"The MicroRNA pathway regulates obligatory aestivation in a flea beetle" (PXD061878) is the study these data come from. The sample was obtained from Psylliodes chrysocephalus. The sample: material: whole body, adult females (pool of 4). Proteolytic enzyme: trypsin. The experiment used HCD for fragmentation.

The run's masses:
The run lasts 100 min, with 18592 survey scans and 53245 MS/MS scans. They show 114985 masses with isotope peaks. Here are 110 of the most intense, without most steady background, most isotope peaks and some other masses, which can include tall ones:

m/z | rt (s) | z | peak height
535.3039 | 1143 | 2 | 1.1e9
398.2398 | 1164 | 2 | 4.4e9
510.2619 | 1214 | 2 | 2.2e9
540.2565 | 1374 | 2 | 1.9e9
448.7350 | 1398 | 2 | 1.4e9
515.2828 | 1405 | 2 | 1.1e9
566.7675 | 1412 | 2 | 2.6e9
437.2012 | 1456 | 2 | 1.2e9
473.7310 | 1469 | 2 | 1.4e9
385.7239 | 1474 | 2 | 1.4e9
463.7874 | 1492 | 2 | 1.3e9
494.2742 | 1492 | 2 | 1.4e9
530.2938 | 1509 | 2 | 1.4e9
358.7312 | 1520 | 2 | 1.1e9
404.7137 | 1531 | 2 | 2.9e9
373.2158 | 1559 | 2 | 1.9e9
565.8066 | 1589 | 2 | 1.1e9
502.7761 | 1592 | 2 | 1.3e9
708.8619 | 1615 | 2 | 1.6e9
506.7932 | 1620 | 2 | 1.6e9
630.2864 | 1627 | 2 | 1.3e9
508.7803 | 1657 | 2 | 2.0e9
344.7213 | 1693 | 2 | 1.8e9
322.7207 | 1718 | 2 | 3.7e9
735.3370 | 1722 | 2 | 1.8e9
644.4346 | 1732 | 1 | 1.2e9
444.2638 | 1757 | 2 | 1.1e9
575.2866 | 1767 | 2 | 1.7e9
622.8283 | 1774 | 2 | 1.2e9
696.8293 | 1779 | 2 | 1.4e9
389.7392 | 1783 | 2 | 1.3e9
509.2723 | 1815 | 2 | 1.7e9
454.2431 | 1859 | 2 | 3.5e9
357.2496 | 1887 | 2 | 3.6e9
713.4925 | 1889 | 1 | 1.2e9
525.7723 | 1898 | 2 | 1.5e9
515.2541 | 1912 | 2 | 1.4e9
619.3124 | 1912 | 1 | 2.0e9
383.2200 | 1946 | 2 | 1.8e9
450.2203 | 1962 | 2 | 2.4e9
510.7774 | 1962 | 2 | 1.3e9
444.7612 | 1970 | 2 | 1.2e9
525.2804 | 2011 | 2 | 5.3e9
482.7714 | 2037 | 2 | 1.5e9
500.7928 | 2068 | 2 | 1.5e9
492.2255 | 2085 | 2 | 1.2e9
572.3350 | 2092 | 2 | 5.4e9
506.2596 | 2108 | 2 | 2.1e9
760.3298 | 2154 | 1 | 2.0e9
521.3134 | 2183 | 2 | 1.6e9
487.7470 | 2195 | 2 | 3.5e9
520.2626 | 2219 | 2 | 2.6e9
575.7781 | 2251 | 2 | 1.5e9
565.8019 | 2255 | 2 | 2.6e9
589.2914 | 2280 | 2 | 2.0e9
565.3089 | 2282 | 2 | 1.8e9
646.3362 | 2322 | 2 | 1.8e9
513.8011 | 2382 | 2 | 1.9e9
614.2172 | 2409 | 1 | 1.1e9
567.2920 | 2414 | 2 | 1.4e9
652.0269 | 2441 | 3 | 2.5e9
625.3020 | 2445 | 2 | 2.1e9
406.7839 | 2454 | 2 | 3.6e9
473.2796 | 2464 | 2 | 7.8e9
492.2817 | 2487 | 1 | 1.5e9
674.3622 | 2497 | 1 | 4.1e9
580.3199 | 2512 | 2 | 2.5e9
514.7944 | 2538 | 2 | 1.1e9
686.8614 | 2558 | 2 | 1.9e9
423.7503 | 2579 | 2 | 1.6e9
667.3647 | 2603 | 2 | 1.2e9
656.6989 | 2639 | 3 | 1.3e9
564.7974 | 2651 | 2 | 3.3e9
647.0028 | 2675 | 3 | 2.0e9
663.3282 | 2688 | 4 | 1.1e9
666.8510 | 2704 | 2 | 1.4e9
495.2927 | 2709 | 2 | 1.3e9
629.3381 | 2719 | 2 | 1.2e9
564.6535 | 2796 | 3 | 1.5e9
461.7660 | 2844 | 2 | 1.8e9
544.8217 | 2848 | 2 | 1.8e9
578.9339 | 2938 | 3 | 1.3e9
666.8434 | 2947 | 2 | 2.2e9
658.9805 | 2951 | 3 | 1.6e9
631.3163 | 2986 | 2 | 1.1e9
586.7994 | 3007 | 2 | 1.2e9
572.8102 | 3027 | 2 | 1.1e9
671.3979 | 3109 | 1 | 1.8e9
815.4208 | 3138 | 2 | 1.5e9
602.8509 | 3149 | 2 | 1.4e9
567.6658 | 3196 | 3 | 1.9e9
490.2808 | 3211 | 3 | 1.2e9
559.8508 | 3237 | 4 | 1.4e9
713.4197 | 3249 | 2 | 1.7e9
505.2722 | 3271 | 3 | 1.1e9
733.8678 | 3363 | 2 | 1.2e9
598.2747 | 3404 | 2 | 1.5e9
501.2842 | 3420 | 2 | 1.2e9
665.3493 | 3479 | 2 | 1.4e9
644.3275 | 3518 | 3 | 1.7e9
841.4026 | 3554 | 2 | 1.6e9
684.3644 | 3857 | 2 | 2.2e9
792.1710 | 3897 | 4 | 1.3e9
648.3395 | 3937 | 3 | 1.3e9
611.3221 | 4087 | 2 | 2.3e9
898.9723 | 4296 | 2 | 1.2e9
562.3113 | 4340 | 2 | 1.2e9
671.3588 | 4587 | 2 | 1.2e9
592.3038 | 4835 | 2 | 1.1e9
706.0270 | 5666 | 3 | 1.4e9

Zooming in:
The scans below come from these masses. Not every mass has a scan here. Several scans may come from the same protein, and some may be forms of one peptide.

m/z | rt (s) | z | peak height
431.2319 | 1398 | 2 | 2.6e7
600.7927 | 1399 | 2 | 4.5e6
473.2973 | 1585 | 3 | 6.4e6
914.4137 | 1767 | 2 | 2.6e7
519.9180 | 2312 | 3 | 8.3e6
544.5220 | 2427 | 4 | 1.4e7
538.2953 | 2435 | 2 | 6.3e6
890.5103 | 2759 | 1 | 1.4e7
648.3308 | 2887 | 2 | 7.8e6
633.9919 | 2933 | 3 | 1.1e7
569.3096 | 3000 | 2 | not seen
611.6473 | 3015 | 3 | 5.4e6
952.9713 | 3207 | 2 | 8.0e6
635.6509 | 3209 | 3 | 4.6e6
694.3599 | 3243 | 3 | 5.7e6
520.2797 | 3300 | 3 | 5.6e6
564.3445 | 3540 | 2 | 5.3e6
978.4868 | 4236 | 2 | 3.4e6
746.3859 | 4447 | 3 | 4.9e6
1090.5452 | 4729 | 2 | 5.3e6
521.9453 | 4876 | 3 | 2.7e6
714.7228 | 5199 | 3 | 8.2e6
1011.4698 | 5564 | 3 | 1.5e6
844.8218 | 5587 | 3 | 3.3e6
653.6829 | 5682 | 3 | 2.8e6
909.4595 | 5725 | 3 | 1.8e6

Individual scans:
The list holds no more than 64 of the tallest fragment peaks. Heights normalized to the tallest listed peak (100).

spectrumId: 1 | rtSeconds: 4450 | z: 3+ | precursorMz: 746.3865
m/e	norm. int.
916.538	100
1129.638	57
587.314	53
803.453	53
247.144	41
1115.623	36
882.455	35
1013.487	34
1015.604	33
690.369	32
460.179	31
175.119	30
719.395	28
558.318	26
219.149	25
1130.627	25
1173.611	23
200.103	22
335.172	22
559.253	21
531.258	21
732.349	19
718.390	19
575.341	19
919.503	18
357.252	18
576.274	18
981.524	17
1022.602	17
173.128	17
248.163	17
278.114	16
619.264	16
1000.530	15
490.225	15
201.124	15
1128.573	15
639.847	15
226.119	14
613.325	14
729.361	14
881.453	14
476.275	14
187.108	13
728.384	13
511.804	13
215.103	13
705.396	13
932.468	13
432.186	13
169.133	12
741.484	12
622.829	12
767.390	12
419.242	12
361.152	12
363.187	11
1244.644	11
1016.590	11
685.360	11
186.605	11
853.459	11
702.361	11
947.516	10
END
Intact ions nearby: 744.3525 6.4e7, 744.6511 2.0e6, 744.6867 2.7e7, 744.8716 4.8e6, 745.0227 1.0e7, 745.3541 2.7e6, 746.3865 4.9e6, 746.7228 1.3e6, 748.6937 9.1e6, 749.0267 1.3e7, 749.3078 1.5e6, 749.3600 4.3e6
Proposed peptide: unassigned

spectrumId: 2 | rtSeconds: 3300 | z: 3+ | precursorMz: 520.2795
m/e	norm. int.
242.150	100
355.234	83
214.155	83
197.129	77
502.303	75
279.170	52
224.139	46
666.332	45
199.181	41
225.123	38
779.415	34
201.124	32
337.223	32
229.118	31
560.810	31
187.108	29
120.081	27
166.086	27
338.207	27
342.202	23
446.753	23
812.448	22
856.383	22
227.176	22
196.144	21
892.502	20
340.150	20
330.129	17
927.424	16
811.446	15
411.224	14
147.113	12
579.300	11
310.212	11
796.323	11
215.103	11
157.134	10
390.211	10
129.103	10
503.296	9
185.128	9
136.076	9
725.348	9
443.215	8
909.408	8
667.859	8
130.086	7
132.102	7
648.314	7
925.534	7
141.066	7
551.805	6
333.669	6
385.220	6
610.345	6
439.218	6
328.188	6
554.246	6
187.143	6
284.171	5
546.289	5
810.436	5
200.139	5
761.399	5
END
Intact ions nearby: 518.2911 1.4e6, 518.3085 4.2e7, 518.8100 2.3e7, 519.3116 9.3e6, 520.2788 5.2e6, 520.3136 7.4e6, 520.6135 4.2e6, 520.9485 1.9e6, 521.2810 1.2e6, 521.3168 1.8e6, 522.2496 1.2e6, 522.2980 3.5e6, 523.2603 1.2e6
Proposed peptide: (pyro)-QLDVDILISGHTHK (secure)
Source protein: Vacuolar protein sorting-associated protein 29 (PSYICH_LOCUS3419, A0A9P0CPZ9)
Peak identities: y1-H2O = 129.103, y1-NH3 = 130.086, y1 = 147.113, a2 = 197.129, b2 = 225.123, y2 = 284.171, int. LDV = 328.188, int. DVD = 330.129, y6^2 = 333.669, b3 = 340.150, int. DIL = 342.202, y3 = 385.220, y7^2 = 390.211, a4 = 411.224, b4 = 439.218, int. LDVD = 443.215, y8^2 = 446.753, y9^2 = 503.296, y10-H2O^2 = 551.805, b5 = 554.246, y10^2 = 560.810, y5 = 579.300, y11^2 = 610.345, y6 = 666.332, y12^2 = 667.859, y7-H2O = 761.399, y7 = 779.415, y8 = 892.502

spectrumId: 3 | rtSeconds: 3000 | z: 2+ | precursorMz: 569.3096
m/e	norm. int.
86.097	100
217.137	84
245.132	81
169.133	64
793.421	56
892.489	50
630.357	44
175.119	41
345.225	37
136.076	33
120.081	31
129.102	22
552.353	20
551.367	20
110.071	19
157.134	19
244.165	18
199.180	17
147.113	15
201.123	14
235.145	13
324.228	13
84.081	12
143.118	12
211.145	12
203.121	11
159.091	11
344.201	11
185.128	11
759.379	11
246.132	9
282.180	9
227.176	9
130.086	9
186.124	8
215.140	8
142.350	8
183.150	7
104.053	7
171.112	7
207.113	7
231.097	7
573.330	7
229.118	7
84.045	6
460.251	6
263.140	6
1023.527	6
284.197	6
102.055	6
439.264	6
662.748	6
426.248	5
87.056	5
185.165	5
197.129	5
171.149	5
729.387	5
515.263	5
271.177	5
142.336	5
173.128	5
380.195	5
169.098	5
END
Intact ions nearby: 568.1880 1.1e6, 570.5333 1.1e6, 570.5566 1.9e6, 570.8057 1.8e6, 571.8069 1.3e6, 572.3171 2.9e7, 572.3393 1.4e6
Proposed peptide: LMVYGIDGIR picked at isotope +1 (secure)
Source protein: Glucose-methanol-choline oxidoreductase N-terminal domain-containing protein (PSYICH_LOCUS2984, A0A9P0CIF5)
Peak identities: L/I immonium = 86.097, M immonium = 104.053, Y immonium = 136.076, int. GI-CO = 143.118, int. GI = 171.112, y1 = 175.119, int. ID-CO = 201.123, a2 = 217.137, int. ID = 229.118, int. VY-CO = 235.145, b2 = 245.132, int. VY = 263.140, y2-NH3 = 271.177, b3 = 344.201, y3 = 345.225, y4 = 460.251, y5 = 573.330, y6 = 630.357, y7 = 793.421, y8 = 892.489, y9 = 1023.527

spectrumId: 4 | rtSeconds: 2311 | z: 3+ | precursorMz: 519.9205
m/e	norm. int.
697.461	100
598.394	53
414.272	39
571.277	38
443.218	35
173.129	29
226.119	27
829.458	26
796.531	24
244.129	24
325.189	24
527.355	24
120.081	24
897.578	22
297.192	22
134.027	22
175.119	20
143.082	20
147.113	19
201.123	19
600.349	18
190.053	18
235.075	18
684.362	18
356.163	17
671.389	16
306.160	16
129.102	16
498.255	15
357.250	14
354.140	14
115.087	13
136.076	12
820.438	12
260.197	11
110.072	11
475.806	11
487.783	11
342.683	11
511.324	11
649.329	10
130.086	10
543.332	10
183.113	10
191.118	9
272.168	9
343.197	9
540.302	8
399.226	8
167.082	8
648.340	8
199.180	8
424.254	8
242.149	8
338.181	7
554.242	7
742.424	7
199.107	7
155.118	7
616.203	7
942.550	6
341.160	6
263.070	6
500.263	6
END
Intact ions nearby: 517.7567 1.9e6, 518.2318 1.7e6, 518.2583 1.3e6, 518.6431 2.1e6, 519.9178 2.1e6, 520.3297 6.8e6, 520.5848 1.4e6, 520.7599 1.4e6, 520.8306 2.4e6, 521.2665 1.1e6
Proposed peptide: no reliable match
Some peaks fit a peptide that may have been co-isolated: AATVVAIGPLK [z=2] - b2 = 143.082, y1 = 147.113, b3 = 244.129, y2 = 260.197, b4 = 343.197, y3 = 357.250, y4 = 414.272, y5 = 527.355, y6 = 598.394, y7 = 697.461, y8 = 796.531, y9 = 897.578

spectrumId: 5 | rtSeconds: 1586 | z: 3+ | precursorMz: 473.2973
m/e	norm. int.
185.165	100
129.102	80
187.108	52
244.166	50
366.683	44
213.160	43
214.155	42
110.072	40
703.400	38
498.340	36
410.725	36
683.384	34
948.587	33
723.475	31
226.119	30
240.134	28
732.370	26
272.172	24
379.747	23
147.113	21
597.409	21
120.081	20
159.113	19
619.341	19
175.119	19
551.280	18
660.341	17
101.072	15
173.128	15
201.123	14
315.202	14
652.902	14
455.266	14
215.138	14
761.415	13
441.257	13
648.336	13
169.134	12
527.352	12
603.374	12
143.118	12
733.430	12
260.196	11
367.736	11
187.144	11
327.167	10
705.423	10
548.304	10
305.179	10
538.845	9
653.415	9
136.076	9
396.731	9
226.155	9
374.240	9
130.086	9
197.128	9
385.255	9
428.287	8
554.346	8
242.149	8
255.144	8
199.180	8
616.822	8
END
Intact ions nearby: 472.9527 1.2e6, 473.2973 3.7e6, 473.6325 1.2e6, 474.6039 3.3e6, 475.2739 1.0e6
Proposed peptide: LVEKPQPVVLAPK (secure)
Source protein: Coatomer subunit beta (PSYICH_LOCUS3180, A0A9P0CI17)
Peak identities: Q immonium = 101.072, y1-H2O = 129.102, y1-NH3 = 130.086, y1 = 147.113, a2 = 185.165, b2 = 213.160, y2-H2O = 226.155, y2 = 244.166, y3 = 315.202, b7^2 = 396.731, y4 = 428.287, y5 = 527.352, y10^2 = 538.845, y12^2 = 652.902, y7 = 723.475, y9 = 948.587

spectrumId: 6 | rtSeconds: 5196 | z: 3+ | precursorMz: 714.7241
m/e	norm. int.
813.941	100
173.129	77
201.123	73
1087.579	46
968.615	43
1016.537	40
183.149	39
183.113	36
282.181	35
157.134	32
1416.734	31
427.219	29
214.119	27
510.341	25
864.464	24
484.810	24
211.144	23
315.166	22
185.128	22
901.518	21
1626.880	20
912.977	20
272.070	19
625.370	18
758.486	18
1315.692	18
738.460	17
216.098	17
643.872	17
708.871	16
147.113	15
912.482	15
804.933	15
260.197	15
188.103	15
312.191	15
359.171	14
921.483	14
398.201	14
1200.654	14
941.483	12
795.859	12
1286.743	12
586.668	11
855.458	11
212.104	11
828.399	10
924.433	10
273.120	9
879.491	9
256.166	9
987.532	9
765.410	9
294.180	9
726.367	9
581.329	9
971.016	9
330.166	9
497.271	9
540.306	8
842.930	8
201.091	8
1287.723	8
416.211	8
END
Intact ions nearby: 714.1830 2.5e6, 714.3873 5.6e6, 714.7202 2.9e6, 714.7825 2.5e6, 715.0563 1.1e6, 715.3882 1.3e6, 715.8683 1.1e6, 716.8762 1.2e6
Proposed peptide: VTVNTPLTDLADYLDHLLK picked at isotope +1 (secure)
Source protein: Coatomer subunit beta (PSYICH_LOCUS3180, A0A9P0CI17)
Peak identities: y1 = 147.113, int. LA-CO = 157.134, a2 = 173.129, b2-H2O = 183.113, int. PL-CO = 183.149, int. LA = 185.128, int. NT-CO = 188.103, b2 = 201.123, int. PL = 211.144, int. VN = 214.119, int. NT = 216.098, y2 = 260.197, b3-H2O = 282.181, int. TPL-H2O = 294.180, int. TPL = 312.191, int. TVN = 315.166, int. LTD = 330.166, int. TVNT = 416.211, int. PLTD = 427.219, b5-H2O = 497.271, y4 = 510.341, int. PLTDL = 540.306, y5 = 625.370, y12^2 = 708.871, y6 = 738.460, y13^2 = 765.410, y14-H2O^2 = 804.933, y14^2 = 813.941, y15-H2O^2 = 855.458, y15^2 = 864.464, y7 = 901.518, y16-H2O^2 = 912.482, y16-NH3^2 = 912.977, y16^2 = 921.483, b9 = 941.483, y17^2 = 971.016, y8 = 1016.537, y9 = 1087.579, y10 = 1200.654, y11 = 1315.692, y12 = 1416.734, y14 = 1626.880

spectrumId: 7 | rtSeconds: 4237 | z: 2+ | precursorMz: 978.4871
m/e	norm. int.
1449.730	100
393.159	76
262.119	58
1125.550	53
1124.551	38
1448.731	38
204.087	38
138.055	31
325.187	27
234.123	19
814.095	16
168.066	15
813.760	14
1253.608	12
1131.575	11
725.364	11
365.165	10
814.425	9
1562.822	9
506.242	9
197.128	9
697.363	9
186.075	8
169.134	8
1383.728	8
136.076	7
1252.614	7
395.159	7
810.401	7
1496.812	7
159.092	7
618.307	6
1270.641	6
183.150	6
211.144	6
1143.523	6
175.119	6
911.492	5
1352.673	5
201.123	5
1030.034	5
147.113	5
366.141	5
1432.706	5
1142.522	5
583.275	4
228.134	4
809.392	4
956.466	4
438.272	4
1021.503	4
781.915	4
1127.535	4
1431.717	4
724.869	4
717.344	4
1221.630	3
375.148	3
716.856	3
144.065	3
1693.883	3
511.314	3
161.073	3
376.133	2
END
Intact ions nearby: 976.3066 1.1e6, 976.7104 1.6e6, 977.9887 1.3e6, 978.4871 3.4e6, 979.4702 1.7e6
Proposed peptide: NFMLPVQ(deam)PAFNTNSFAR picked at isotope +1 (uncertain); or NFMLPVQPAFNTNSFAR picked at isotope +2 (outside chance)
Source protein: Doublecortin domain-containing protein (PSYICH_LOCUS9085, A0A9P0GG97)
Peak identities (best match): int. PV-CO = 169.134, y1 = 175.119, int. LP-CO = 183.150, int. PV = 197.128, int. LP = 211.144, a2 = 234.123, b2 = 262.119, a3 = 365.165, b3-H2O = 375.148, b3-NH3 = 376.133, b3 = 393.159, b4 = 506.242, y11-H2O^2 = 618.307, y13-NH3^2 = 716.856, y13^2 = 725.364, y14^2 = 781.915, y7 = 809.392, y7 isotope = 810.401, y8 = 956.466, y10 = 1124.551, y10 isotope = 1125.550, y11 = 1253.608, y12 = 1352.673, y13-H2O = 1431.717, y13-NH3 = 1432.706, y13 = 1449.730, y14 = 1562.822

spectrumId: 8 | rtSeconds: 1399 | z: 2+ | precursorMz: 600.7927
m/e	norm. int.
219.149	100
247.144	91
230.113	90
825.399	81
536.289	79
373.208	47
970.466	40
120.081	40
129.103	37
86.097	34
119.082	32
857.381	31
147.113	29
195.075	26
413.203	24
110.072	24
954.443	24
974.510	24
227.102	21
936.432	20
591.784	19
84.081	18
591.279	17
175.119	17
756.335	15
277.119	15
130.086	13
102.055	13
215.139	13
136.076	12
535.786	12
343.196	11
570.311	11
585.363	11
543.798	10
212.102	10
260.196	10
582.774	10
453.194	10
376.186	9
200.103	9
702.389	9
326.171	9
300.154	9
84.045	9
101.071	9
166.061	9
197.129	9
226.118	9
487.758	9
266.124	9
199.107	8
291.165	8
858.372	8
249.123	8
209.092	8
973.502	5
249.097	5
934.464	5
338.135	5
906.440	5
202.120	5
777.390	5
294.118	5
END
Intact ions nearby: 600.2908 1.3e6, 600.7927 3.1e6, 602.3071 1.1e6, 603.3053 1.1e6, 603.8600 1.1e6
Proposed peptide: VFEPEPEPEK (favoured)
Source protein: Doublecortin domain-containing protein (PSYICH_LOCUS9085, A0A9P0GG97), if the peptide is right
Peak identities: E-H2O immonium = 84.045, K-NH3 immonium = 84.081, E immonium = 102.055, F immonium = 120.081, y1-H2O = 129.103, y1-NH3 = 130.086, y1 = 147.113, a2 = 219.149, b2 = 247.144, y5^2 = 300.154, y3 = 373.208, b3 = 376.186, y7^2 = 413.203, precursor-H2O^2 = 591.784, y7 = 825.399, y8-H2O = 936.432, y8 = 954.443

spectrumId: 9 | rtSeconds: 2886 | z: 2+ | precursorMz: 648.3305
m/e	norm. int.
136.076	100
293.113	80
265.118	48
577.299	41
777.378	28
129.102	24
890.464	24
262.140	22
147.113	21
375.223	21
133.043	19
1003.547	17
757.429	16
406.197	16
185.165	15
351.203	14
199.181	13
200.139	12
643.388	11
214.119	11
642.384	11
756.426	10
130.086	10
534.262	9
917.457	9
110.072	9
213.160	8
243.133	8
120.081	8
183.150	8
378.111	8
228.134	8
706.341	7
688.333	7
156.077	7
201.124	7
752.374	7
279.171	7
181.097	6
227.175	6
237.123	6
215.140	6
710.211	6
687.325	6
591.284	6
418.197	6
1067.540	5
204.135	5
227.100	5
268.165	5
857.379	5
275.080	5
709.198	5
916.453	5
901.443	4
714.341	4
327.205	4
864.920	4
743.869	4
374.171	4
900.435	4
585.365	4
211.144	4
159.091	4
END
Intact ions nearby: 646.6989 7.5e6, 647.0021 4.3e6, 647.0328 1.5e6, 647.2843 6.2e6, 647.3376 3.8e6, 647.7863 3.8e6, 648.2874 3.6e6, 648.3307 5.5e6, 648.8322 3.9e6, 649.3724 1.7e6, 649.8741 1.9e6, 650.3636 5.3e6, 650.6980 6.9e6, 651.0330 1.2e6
Proposed peptide: YEILAEPEFGK (secure)
Source protein: Doublecortin domain-containing protein (PSYICH_LOCUS9085, A0A9P0GG97)
Peak identities: F immonium = 120.081, y1-H2O = 129.102, y1-NH3 = 130.086, Y immonium = 136.076, y1 = 147.113, int. IL-CO = 199.181, y2 = 204.135, int. EI-CO = 215.140, int. EP = 227.100, int. IL = 227.175, int. EI = 243.133, a2 = 265.118, b2 = 293.113, y3 = 351.203, int. PEF = 374.171, b3 = 406.197, y5 = 577.299, y6-H2O = 688.333, y6 = 706.341, y7 = 777.378, y8 = 890.464, y9 = 1003.547

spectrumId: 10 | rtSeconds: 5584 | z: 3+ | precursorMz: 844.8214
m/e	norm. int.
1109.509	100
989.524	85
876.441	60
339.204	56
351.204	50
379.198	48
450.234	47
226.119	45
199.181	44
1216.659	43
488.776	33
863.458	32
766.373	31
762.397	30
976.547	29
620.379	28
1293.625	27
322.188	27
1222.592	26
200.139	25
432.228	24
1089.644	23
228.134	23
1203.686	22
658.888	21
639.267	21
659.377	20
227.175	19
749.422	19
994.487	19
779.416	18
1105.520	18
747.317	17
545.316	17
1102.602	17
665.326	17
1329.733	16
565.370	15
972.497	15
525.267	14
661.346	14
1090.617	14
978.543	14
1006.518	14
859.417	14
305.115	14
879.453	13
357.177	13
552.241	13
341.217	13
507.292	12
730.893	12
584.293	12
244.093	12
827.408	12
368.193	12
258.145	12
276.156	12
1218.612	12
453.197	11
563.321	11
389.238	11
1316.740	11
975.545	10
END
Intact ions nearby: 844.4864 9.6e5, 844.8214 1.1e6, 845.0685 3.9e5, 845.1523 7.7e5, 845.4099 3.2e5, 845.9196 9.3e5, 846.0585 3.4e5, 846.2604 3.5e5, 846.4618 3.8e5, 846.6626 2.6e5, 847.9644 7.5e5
Proposed peptide: LIPQLPALENLLNILNTNSAIEK picked at isotope +1 (probable)
Source protein: Ras-related GTP-binding protein C (PSYICH_LOCUS13598, A0A9P0GF08)
Peak identities: a2 = 199.181, b2 = 227.175, y2-H2O = 258.145, y2 = 276.156, int. IPQ = 339.204, int. NLL = 341.217, int. LEN = 357.177, y3 = 389.238, int. PQLPA = 507.292, int. PALEN = 525.267, b5 = 565.370, int. PQLPAL = 620.379, y6 = 661.346, y7 = 762.397, y8-NH3 = 859.417, y8 = 876.441, y9-NH3 = 972.497, y9 = 989.524, y10 = 1102.602, y11 = 1216.659, y12 = 1329.733

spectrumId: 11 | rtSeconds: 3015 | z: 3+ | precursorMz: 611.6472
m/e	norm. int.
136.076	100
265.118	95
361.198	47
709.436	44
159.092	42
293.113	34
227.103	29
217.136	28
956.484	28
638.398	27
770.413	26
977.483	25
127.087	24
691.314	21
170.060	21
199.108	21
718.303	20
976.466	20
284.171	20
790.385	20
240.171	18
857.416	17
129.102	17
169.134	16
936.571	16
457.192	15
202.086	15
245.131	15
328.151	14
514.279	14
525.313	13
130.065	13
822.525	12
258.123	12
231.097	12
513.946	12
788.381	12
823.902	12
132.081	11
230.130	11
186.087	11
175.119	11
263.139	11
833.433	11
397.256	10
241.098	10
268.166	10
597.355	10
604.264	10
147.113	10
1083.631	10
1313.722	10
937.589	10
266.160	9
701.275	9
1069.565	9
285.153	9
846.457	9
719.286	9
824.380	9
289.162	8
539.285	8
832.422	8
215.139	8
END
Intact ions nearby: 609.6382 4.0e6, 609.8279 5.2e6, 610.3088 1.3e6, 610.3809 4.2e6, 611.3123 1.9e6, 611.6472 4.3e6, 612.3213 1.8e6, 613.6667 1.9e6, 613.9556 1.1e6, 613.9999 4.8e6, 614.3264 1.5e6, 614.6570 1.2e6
Proposed peptide: YEPETEFNIALQLHK picked at isotope +1 (secure)
Source protein: Ig-like domain-containing protein (PSYICH_LOCUS3602, A0A9P0CGF5)
Peak identities: y1-H2O = 129.102, Y immonium = 136.076, y1 = 147.113, a2 = 265.118, y2-H2O = 266.160, y2 = 284.171, b2 = 293.113, int. PET = 328.151, y3 = 397.256, int. EPET = 457.192, y13^3 = 513.946, y13^3 isotope = 514.279, y4 = 525.313, int. PETEF = 604.264, y5 = 638.398, y6 = 709.436, int. PETEFN = 718.303, y13^2 = 770.413, y7 = 822.525, y8 = 936.571, y9 = 1083.631, y11 = 1313.722

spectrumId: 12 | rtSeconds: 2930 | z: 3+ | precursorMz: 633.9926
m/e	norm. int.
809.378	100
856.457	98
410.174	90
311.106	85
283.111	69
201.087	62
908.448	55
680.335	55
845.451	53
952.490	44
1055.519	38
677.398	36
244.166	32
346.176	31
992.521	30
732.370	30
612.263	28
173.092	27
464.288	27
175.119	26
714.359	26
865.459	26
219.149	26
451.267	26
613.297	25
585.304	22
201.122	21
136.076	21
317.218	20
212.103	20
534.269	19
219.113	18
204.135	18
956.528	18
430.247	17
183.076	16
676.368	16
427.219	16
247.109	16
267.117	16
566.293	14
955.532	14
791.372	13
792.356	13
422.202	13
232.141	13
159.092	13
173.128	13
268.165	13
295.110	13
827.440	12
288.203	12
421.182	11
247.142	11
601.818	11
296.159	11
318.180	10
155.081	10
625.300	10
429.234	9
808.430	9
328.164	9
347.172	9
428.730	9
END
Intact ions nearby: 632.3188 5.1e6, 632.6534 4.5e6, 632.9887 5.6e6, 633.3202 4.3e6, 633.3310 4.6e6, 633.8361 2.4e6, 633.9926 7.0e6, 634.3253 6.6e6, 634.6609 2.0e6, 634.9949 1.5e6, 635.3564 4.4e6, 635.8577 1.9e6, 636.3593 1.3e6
Proposed peptide: LPHGEPTIFVENDYLR (secure)
Source protein: Ig-like domain-containing protein (PSYICH_LOCUS3602, A0A9P0CGF5)
Peak identities: Y immonium = 136.076, y1 = 175.119, y2 = 288.203, int. PHGE = 421.182, y3 = 451.267, b5 = 534.269, y4 = 566.293, b11-H2O^2 = 601.818, y5 = 680.335, b7-H2O = 714.359, b7 = 732.370, y6-H2O = 791.372, y6-NH3 = 792.356, y6 = 809.378, b8-H2O = 827.440, b8 = 845.451, y7 = 908.448, b9 = 992.521, y8 = 1055.519

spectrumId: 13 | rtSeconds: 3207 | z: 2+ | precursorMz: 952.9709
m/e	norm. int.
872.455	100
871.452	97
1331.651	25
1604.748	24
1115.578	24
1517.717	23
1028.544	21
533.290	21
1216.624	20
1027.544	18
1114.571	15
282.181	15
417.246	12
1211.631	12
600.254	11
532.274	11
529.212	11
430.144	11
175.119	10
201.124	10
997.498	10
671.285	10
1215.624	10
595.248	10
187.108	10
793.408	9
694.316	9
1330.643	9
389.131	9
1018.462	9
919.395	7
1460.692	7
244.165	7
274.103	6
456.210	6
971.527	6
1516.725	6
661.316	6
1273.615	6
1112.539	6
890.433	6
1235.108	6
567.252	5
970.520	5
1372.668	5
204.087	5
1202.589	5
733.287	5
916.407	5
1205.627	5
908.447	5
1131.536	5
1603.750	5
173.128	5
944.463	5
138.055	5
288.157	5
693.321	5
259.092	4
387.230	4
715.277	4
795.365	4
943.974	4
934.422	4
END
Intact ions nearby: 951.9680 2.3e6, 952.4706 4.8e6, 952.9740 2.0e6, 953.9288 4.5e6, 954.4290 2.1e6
Proposed peptide: DLNDHVTIGFPYPTTSK (probable)
Source protein: Ig-like domain-containing protein (PSYICH_LOCUS3602, A0A9P0CGF5)
Peak identities: a2 = 201.124, y5 = 533.290, a5 = 567.252, b5 = 595.248, b6 = 694.316, y7 = 793.408, b7 = 795.365, b8-H2O = 890.433, b8 = 908.447, precursor-H2O^2 = 943.974, precursor-NH3^2 = 944.463, y9 = 997.498, b10 = 1112.539, y11 = 1211.631
Probable co-eluting peptide: VSISGEDTSGVPLEDLER [z=2] - y1 = 175.119, b2 = 187.108, y3 = 417.246, y4 = 532.274, y5 = 661.316, y7 = 871.452, y8 = 970.520, y9 = 1027.544, y10 = 1114.571, y11 = 1215.624, y12 = 1330.643, y15 = 1603.750

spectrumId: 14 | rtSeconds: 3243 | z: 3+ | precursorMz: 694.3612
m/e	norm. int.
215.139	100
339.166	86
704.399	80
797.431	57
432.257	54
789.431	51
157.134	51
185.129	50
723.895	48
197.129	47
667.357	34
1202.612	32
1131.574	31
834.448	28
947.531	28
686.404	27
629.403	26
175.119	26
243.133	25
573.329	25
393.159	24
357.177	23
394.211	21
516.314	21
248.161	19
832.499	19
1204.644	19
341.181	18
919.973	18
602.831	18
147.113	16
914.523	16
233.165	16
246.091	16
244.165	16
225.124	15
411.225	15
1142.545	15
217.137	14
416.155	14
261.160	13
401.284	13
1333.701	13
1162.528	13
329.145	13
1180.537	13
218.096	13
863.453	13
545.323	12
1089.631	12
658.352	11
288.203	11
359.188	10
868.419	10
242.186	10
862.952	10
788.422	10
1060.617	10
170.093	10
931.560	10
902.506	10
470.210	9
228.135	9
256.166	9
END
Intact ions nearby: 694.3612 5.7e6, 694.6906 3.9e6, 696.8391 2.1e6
Proposed peptide: EINMFLEDGTVKPPVYTK (secure)
Source protein: Doublecortin domain-containing protein (PSYICH_LOCUS9085, A0A9P0GG97)
Peak identities: y1 = 147.113, int. PV = 197.129, a2 = 215.139, int. NM-CO = 218.096, b2-H2O = 225.124, int. IN = 228.135, int. FL-CO = 233.165, b2 = 243.133, int. NM = 246.091, y2 = 248.161, int. FL = 261.160, b3-H2O = 339.166, b3 = 357.177, int. NMF = 393.159, y3 = 411.225, b4-H2O = 470.210, y10^2 = 545.323, y11^2 = 602.831, y12-H2O^2 = 658.352, y12^2 = 667.357, y6 = 704.399, y13^2 = 723.895, y14-H2O^2 = 788.422, y14^2 = 797.431, y7 = 832.499, y15^2 = 862.952, y15^2 isotope = 863.453, y16^2 = 919.973, y8 = 931.560, y10 = 1089.631, y11 = 1204.644, y12 = 1333.701

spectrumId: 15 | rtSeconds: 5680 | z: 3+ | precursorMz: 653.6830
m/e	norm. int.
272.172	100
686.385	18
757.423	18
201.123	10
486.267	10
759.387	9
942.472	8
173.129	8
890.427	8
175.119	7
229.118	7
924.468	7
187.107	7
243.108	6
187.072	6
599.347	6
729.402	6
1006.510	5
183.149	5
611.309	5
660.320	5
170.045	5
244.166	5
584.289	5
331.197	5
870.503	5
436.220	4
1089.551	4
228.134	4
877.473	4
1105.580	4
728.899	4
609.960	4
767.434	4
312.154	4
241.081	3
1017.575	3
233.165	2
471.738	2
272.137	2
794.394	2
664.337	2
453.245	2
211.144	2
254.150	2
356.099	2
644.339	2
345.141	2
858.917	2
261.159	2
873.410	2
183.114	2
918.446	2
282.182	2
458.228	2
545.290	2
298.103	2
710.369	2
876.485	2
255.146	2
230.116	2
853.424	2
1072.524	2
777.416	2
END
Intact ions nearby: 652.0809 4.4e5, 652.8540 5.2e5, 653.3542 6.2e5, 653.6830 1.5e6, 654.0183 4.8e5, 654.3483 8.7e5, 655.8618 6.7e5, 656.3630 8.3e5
Proposed peptide: AGNPIMSTVAFLASIVDPR (secure)
Source protein: SWI/SNF complex subunit SMARCC2 (PSYICH_LOCUS4201, A0A9P0CNU8)
Peak identities: int. TV-CO = 173.129, y1 = 175.119, int. TV-H2O = 183.114, int. PI-CO = 183.149, int. TV = 201.123, int. PI = 211.144, int. FL-CO = 233.165, b3 = 243.108, y2-NH3 = 255.146, int. FL = 261.159, y2 = 272.172, int. VDP = 312.154, b5-NH3 = 436.220, b5 = 453.245, y4 = 486.267, b6 = 584.289, y5 = 599.347, y6 = 686.385, y7 = 757.423, b9-H2O = 853.424, y8 = 870.503, b10-H2O = 924.468, b10 = 942.472, y9 = 1017.575, b11-NH3 = 1072.524, b11 = 1089.551

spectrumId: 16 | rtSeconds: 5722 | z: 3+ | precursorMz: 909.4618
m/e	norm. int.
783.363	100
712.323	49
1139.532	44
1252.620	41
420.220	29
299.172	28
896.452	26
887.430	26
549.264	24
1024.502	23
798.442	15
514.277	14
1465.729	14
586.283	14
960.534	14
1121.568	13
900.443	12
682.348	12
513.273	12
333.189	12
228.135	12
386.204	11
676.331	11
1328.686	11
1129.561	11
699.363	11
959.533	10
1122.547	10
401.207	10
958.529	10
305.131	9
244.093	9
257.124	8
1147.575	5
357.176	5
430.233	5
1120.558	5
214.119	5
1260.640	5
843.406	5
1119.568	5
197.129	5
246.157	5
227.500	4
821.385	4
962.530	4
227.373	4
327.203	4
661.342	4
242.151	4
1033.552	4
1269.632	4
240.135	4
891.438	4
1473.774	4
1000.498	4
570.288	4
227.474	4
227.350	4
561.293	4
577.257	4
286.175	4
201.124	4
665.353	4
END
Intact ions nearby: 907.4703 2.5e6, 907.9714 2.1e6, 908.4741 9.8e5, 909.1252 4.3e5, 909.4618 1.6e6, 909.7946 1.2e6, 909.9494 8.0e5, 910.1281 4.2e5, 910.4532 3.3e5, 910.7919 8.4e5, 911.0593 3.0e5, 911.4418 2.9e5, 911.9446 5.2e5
Proposed peptide: NALSAELVDSFINVLDQIAYESSAR picked at isotope +1 (secure)
Source protein: Methylglutaconyl-CoA hydratase (PSYICH_LOCUS5889, A0A9P0CMJ8)
Peak identities: int. LS = 201.124, int. NV = 214.119, int. IN = 228.135, int. QI = 242.151, int. DQ = 244.093, y2 = 246.157, b3 = 299.172, int. INV = 327.203, y3 = 333.189, int. LDQ = 357.176, b4 = 386.204, int. LSAE = 401.207, y4 = 420.220, y5 = 549.264, b6 = 586.283, b7-NH3 = 682.348, b7 = 699.363, y6 = 712.323, y7 = 783.363, b8 = 798.442, y8 = 896.452, b10 = 1000.498, y9 = 1024.502, a11 = 1119.568, b11-H2O = 1129.561, y10 = 1139.532, b11 = 1147.575, y11 = 1252.620, b12 = 1260.640, y13 = 1465.729, b14 = 1473.774

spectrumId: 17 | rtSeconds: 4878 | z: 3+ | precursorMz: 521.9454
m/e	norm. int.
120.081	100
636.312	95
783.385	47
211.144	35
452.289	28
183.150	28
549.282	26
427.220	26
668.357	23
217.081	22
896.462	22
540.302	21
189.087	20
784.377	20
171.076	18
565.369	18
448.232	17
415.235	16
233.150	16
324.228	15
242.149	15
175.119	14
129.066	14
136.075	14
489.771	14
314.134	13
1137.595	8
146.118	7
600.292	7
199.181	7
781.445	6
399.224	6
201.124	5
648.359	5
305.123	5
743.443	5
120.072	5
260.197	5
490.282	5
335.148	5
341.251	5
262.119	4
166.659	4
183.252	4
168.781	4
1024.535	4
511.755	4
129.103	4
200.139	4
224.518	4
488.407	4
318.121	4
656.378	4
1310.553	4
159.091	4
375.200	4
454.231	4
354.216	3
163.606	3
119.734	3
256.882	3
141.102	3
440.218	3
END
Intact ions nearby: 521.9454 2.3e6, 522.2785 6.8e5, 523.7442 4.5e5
Proposed peptide: TDPIIQIFSTLC(cam)R (secure)
Source protein: Coatomer subunit beta (PSYICH_LOCUS3180, A0A9P0CI17)
Peak identities: F immonium = 120.081, y1 = 175.119, int. PI-CO = 183.150, a2 = 189.087, int. PI = 211.144, b2 = 217.081, int. IQ = 242.149, b3 = 314.134, y2-NH3 = 318.121, int. PII = 324.228, y2 = 335.148, a4 = 399.224, b4 = 427.220, y7-NH3^2 = 440.218, y3 = 448.232, int. PIIQ = 452.289, b5 = 540.302, y4 = 549.282, int. PIIQI = 565.369, y5 = 636.312, b6 = 668.357, b7 = 781.445, y6 = 783.385, y7 = 896.462, y8 = 1024.535, y9 = 1137.595

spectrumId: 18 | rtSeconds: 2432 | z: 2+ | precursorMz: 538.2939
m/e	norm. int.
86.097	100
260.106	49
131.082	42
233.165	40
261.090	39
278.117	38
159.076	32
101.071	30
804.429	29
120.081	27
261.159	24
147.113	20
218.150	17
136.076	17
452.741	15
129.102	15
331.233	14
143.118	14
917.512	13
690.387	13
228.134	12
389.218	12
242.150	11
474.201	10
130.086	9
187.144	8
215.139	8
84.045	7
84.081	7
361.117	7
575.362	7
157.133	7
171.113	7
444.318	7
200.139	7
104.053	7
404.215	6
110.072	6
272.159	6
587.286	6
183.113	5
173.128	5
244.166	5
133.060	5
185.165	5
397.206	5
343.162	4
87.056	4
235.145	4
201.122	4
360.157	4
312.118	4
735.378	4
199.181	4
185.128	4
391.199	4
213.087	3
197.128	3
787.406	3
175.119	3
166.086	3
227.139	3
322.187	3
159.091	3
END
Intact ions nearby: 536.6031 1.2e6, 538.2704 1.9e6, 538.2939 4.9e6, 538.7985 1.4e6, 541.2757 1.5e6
Proposed peptide: SALNDMLIAK (secure)
Source protein: Coatomer subunit beta (PSYICH_LOCUS3180, A0A9P0CI17)
Peak identities: K-NH3 immonium = 84.081, L/I immonium = 86.097, N immonium = 87.056, M immonium = 104.053, y1-H2O = 129.102, y1-NH3 = 130.086, a2 = 131.082, y1 = 147.113, b2 = 159.076, y2-H2O = 200.139, y2-NH3 = 201.122, y2 = 218.150, a3 = 244.166, b3 = 272.159, y3 = 331.233, int. LND = 343.162, int. DML = 360.157, int. NDM = 361.117, y4 = 444.318, int. LNDM = 474.201, y5 = 575.362, y6 = 690.387, y7-NH3 = 787.406, y7 = 804.429, y8 = 917.512

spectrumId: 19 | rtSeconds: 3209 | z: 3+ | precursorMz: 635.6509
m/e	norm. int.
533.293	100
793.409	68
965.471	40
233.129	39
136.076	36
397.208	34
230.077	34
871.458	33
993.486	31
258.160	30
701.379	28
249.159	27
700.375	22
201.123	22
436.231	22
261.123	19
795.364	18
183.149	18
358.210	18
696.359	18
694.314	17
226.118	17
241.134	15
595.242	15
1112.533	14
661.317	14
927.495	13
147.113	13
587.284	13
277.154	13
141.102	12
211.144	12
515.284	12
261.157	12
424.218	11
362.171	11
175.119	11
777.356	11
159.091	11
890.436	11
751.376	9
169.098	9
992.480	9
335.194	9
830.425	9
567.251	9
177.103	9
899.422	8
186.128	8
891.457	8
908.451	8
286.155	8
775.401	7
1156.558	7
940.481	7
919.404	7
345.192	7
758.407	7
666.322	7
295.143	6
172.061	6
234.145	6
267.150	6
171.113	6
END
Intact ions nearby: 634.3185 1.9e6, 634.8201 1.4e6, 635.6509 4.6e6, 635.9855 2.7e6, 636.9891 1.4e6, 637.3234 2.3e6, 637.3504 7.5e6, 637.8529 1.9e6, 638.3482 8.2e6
The same neutral mass as scan 13, at another charge and at about the same time. Recurring here: scan 13's b5, b6, b7, b8, b10, y5 and y7.
Proposed peptide: DLNDHVTIGFPYPTTSK (secure)
Source protein: Ig-like domain-containing protein (PSYICH_LOCUS3602, A0A9P0CGF5)
Peak identities: Y immonium = 136.076, y1 = 147.113, int. IG = 171.113, a2 = 201.123, int. ND = 230.077, int. PY-CO = 233.129, y2 = 234.145, int. PY = 261.123, y5^2 = 267.150, y3 = 335.194, int. YPT = 362.171, y7^2 = 397.208, y5-H2O = 515.284, y5 = 533.293, a5 = 567.251, b5 = 595.242, a6 = 666.322, b6 = 694.314, y6 = 696.359, y7-H2O = 775.401, b7-H2O = 777.356, y7 = 793.409, b7 = 795.364, b8-H2O = 890.436, b8 = 908.451, y8 = 940.481, b9 = 965.471, b10 = 1112.533

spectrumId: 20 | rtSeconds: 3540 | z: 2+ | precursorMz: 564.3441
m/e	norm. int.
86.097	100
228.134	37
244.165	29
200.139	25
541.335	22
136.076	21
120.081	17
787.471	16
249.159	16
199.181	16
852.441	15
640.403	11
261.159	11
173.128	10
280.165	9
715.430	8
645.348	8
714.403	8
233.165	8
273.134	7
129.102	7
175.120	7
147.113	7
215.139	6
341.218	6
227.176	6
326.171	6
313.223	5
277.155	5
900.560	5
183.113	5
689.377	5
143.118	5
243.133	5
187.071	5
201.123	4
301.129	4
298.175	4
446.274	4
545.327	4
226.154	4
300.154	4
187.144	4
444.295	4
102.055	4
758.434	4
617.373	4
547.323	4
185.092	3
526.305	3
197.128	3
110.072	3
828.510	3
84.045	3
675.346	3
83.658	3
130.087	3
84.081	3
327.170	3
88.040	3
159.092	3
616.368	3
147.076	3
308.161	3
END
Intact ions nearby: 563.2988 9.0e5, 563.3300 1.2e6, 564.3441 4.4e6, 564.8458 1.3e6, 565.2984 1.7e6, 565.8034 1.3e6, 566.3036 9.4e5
Proposed peptide: GGIIFVPSIPK (secure)
Source protein: Luciferin 4-monooxygenase (PSYICH_LOCUS13483, A0A9P0D2T8)
Peak identities: K-NH3 immonium = 84.081, L/I immonium = 86.097, F immonium = 120.081, y1-H2O = 129.102, y1-NH3 = 130.087, y1 = 147.113, int. SI-CO = 173.128, int. SI-H2O = 183.113, int. PS = 185.092, int. VP = 197.128, int. II-CO = 199.181, a3 = 200.139, int. SI = 201.123, y2-H2O = 226.154, int. II = 227.176, b3 = 228.134, int. IF-CO = 233.165, y2 = 244.165, int. IF = 261.159, int. PSI-H2O = 280.165, int. PSI = 298.175, a4 = 313.223, b4 = 341.218, y5 = 541.335, y6 = 640.403, y7 = 787.471, y8 = 900.560

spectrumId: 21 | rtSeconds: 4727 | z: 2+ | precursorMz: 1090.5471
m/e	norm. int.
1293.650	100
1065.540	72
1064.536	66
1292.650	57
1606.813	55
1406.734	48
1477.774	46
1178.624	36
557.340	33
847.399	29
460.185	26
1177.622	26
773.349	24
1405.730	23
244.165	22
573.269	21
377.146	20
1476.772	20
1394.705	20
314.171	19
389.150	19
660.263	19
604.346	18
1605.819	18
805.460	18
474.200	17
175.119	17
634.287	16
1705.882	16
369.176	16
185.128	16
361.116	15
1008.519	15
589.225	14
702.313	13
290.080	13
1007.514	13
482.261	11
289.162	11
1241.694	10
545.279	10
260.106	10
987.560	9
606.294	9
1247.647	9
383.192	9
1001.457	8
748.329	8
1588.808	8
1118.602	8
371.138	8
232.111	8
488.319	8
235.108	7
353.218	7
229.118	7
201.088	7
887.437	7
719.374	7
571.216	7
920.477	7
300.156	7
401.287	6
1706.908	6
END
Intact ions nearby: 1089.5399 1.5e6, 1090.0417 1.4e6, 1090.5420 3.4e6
Proposed peptide: SGELGENVFEMSLSQALVGGR (uncertain); or DLASRDVVSRSM(ox)AMEILGGR picked at isotope +1 (outside chance)
Source protein: Coatomer subunit beta (PSYICH_LOCUS3180, A0A9P0CI17), if the peptide is right
Peak identities (best match): y1 = 175.119, y3 = 289.162, b4-H2O = 369.176, y10 = 987.560, y11 = 1118.602, y12 = 1247.647, y13 = 1394.705

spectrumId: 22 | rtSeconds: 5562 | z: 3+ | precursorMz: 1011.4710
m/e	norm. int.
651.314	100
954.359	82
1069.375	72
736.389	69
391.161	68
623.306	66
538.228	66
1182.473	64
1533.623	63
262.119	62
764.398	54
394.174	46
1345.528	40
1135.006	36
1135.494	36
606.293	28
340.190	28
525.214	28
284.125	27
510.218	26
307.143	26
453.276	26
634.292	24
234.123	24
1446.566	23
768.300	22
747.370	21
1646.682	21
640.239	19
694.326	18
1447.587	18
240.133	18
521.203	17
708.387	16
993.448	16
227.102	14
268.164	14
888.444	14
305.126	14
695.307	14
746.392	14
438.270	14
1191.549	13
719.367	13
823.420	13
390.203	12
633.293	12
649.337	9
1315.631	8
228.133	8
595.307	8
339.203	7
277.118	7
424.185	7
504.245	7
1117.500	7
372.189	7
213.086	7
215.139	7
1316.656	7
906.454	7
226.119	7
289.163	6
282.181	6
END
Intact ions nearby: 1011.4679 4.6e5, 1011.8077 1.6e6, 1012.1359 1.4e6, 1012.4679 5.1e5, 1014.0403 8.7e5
Proposed peptide: NFEFLIPDAPELISTYLDGEQDMSC(cam)K (secure)
Source protein: Coatomer subunit beta (PSYICH_LOCUS3180, A0A9P0CI17)
Peak identities: int. PD = 213.086, int. PE = 227.102, a2 = 234.123, b2 = 262.119, int. FE = 277.118, int. PDA = 284.125, y2 = 307.143, int. EFL-H2O = 372.189, int. EFL = 390.203, b3 = 391.161, y3 = 394.174, int. FEF = 424.185, int. PDAPE = 510.218, b4-NH3 = 521.203, y4 = 525.214, b4 = 538.228, int. PDAPEL = 623.306, b5-H2O = 633.293, b5-NH3 = 634.292, y5 = 640.239, b5 = 651.314, b6-H2O = 746.392, b6-NH3 = 747.370, b6 = 764.398, y6 = 768.300, y8 = 954.359, y17^2 = 993.448, y9 = 1069.375, y20^2 = 1135.006, y10 = 1182.473, y21^2 = 1191.549, y11 = 1345.528, y12 = 1446.566, y13 = 1533.623, y14 = 1646.682

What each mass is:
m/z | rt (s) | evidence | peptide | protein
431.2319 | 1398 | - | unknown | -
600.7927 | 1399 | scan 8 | VFEPEPEPEK (uncertain) | Doublecortin domain-containing protein (A0A9P0GG97), if the peptide is right
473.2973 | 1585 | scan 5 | LVEKPQPVVLAPK | Coatomer subunit beta (A0A9P0CI17)
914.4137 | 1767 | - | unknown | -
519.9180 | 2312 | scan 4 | unknown | -
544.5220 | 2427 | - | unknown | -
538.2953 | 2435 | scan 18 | SALNDMLIAK | Coatomer subunit beta (A0A9P0CI17)
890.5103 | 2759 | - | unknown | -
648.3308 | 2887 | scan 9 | YEILAEPEFGK | Doublecortin domain-containing protein (A0A9P0GG97)
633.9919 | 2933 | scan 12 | LPHGEPTIFVENDYLR | Ig-like domain-containing protein (A0A9P0CGF5)
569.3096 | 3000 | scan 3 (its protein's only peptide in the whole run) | LMVYGIDGIR picked at isotope +1 | Glucose-methanol-choline oxidoreductase N-terminal domain-containing protein (A0A9P0CIF5) (rests on one peptide)
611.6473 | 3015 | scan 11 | YEPETEFNIALQLHK picked at isotope +1 | Ig-like domain-containing protein (A0A9P0CGF5)
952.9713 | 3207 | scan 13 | DLNDHVTIGFPYPTTSK | Ig-like domain-containing protein (A0A9P0CGF5)
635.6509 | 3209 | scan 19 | DLNDHVTIGFPYPTTSK | Ig-like domain-containing protein (A0A9P0CGF5)
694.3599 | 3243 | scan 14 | EINMFLEDGTVKPPVYTK | Doublecortin domain-containing protein (A0A9P0GG97)
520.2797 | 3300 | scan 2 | (pyro)-QLDVDILISGHTHK | Vacuolar protein sorting-associated protein 29 (A0A9P0CPZ9)
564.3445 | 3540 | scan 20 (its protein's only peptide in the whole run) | GGIIFVPSIPK | Luciferin 4-monooxygenase (A0A9P0D2T8) (rests on one peptide)
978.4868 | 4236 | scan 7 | NFMLPVQ(deam)PAFNTNSFAR picked at isotope +1 (uncertain) | Doublecortin domain-containing protein (A0A9P0GG97)
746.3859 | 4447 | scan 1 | unknown | -
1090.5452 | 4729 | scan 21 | SGELGENVFEMSLSQALVGGR (uncertain) | Coatomer subunit beta (A0A9P0CI17), if the peptide is right
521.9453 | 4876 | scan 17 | TDPIIQIFSTLC(cam)R | Coatomer subunit beta (A0A9P0CI17)
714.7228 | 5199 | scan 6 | VTVNTPLTDLADYLDHLLK picked at isotope +1 | Coatomer subunit beta (A0A9P0CI17)
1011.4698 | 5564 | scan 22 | NFEFLIPDAPELISTYLDGEQDMSC(cam)K | Coatomer subunit beta (A0A9P0CI17)
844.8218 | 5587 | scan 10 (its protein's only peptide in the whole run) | LIPQLPALENLLNILNTNSAIEK picked at isotope +1 | Ras-related GTP-binding protein C (A0A9P0GF08) (rests on one peptide)
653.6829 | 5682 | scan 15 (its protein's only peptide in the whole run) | AGNPIMSTVAFLASIVDPR | SWI/SNF complex subunit SMARCC2 (A0A9P0CNU8) (rests on one peptide)
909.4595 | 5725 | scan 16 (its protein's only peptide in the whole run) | NALSAELVDSFINVLDQIAYESSAR picked at isotope +1 | Methylglutaconyl-CoA hydratase (A0A9P0CMJ8) (rests on one peptide)

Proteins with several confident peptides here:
- Scans 5, 6, 17, 18 and 22: 5 peptides of Coatomer subunit beta (PSYICH_LOCUS3180, A0A9P0CI17). These scans cover residues 166-191, 622-644, 766-778 and 851-869 of its 955 residues. Scan 21 may belong here too.
- Scans 7, 9 and 14: 3 peptides of Doublecortin domain-containing protein (PSYICH_LOCUS9085, A0A9P0GG97). These scans cover residues 10-20, 238-254 and 305-322 of its 360 residues. Scan 8 may belong here too.
- Scans 11, 12, 13 and 19: 3 peptides of Ig-like domain-containing protein (PSYICH_LOCUS3602, A0A9P0CGF5). These scans cover residues 187-201, 369-384 and 420-436 of its 512 residues.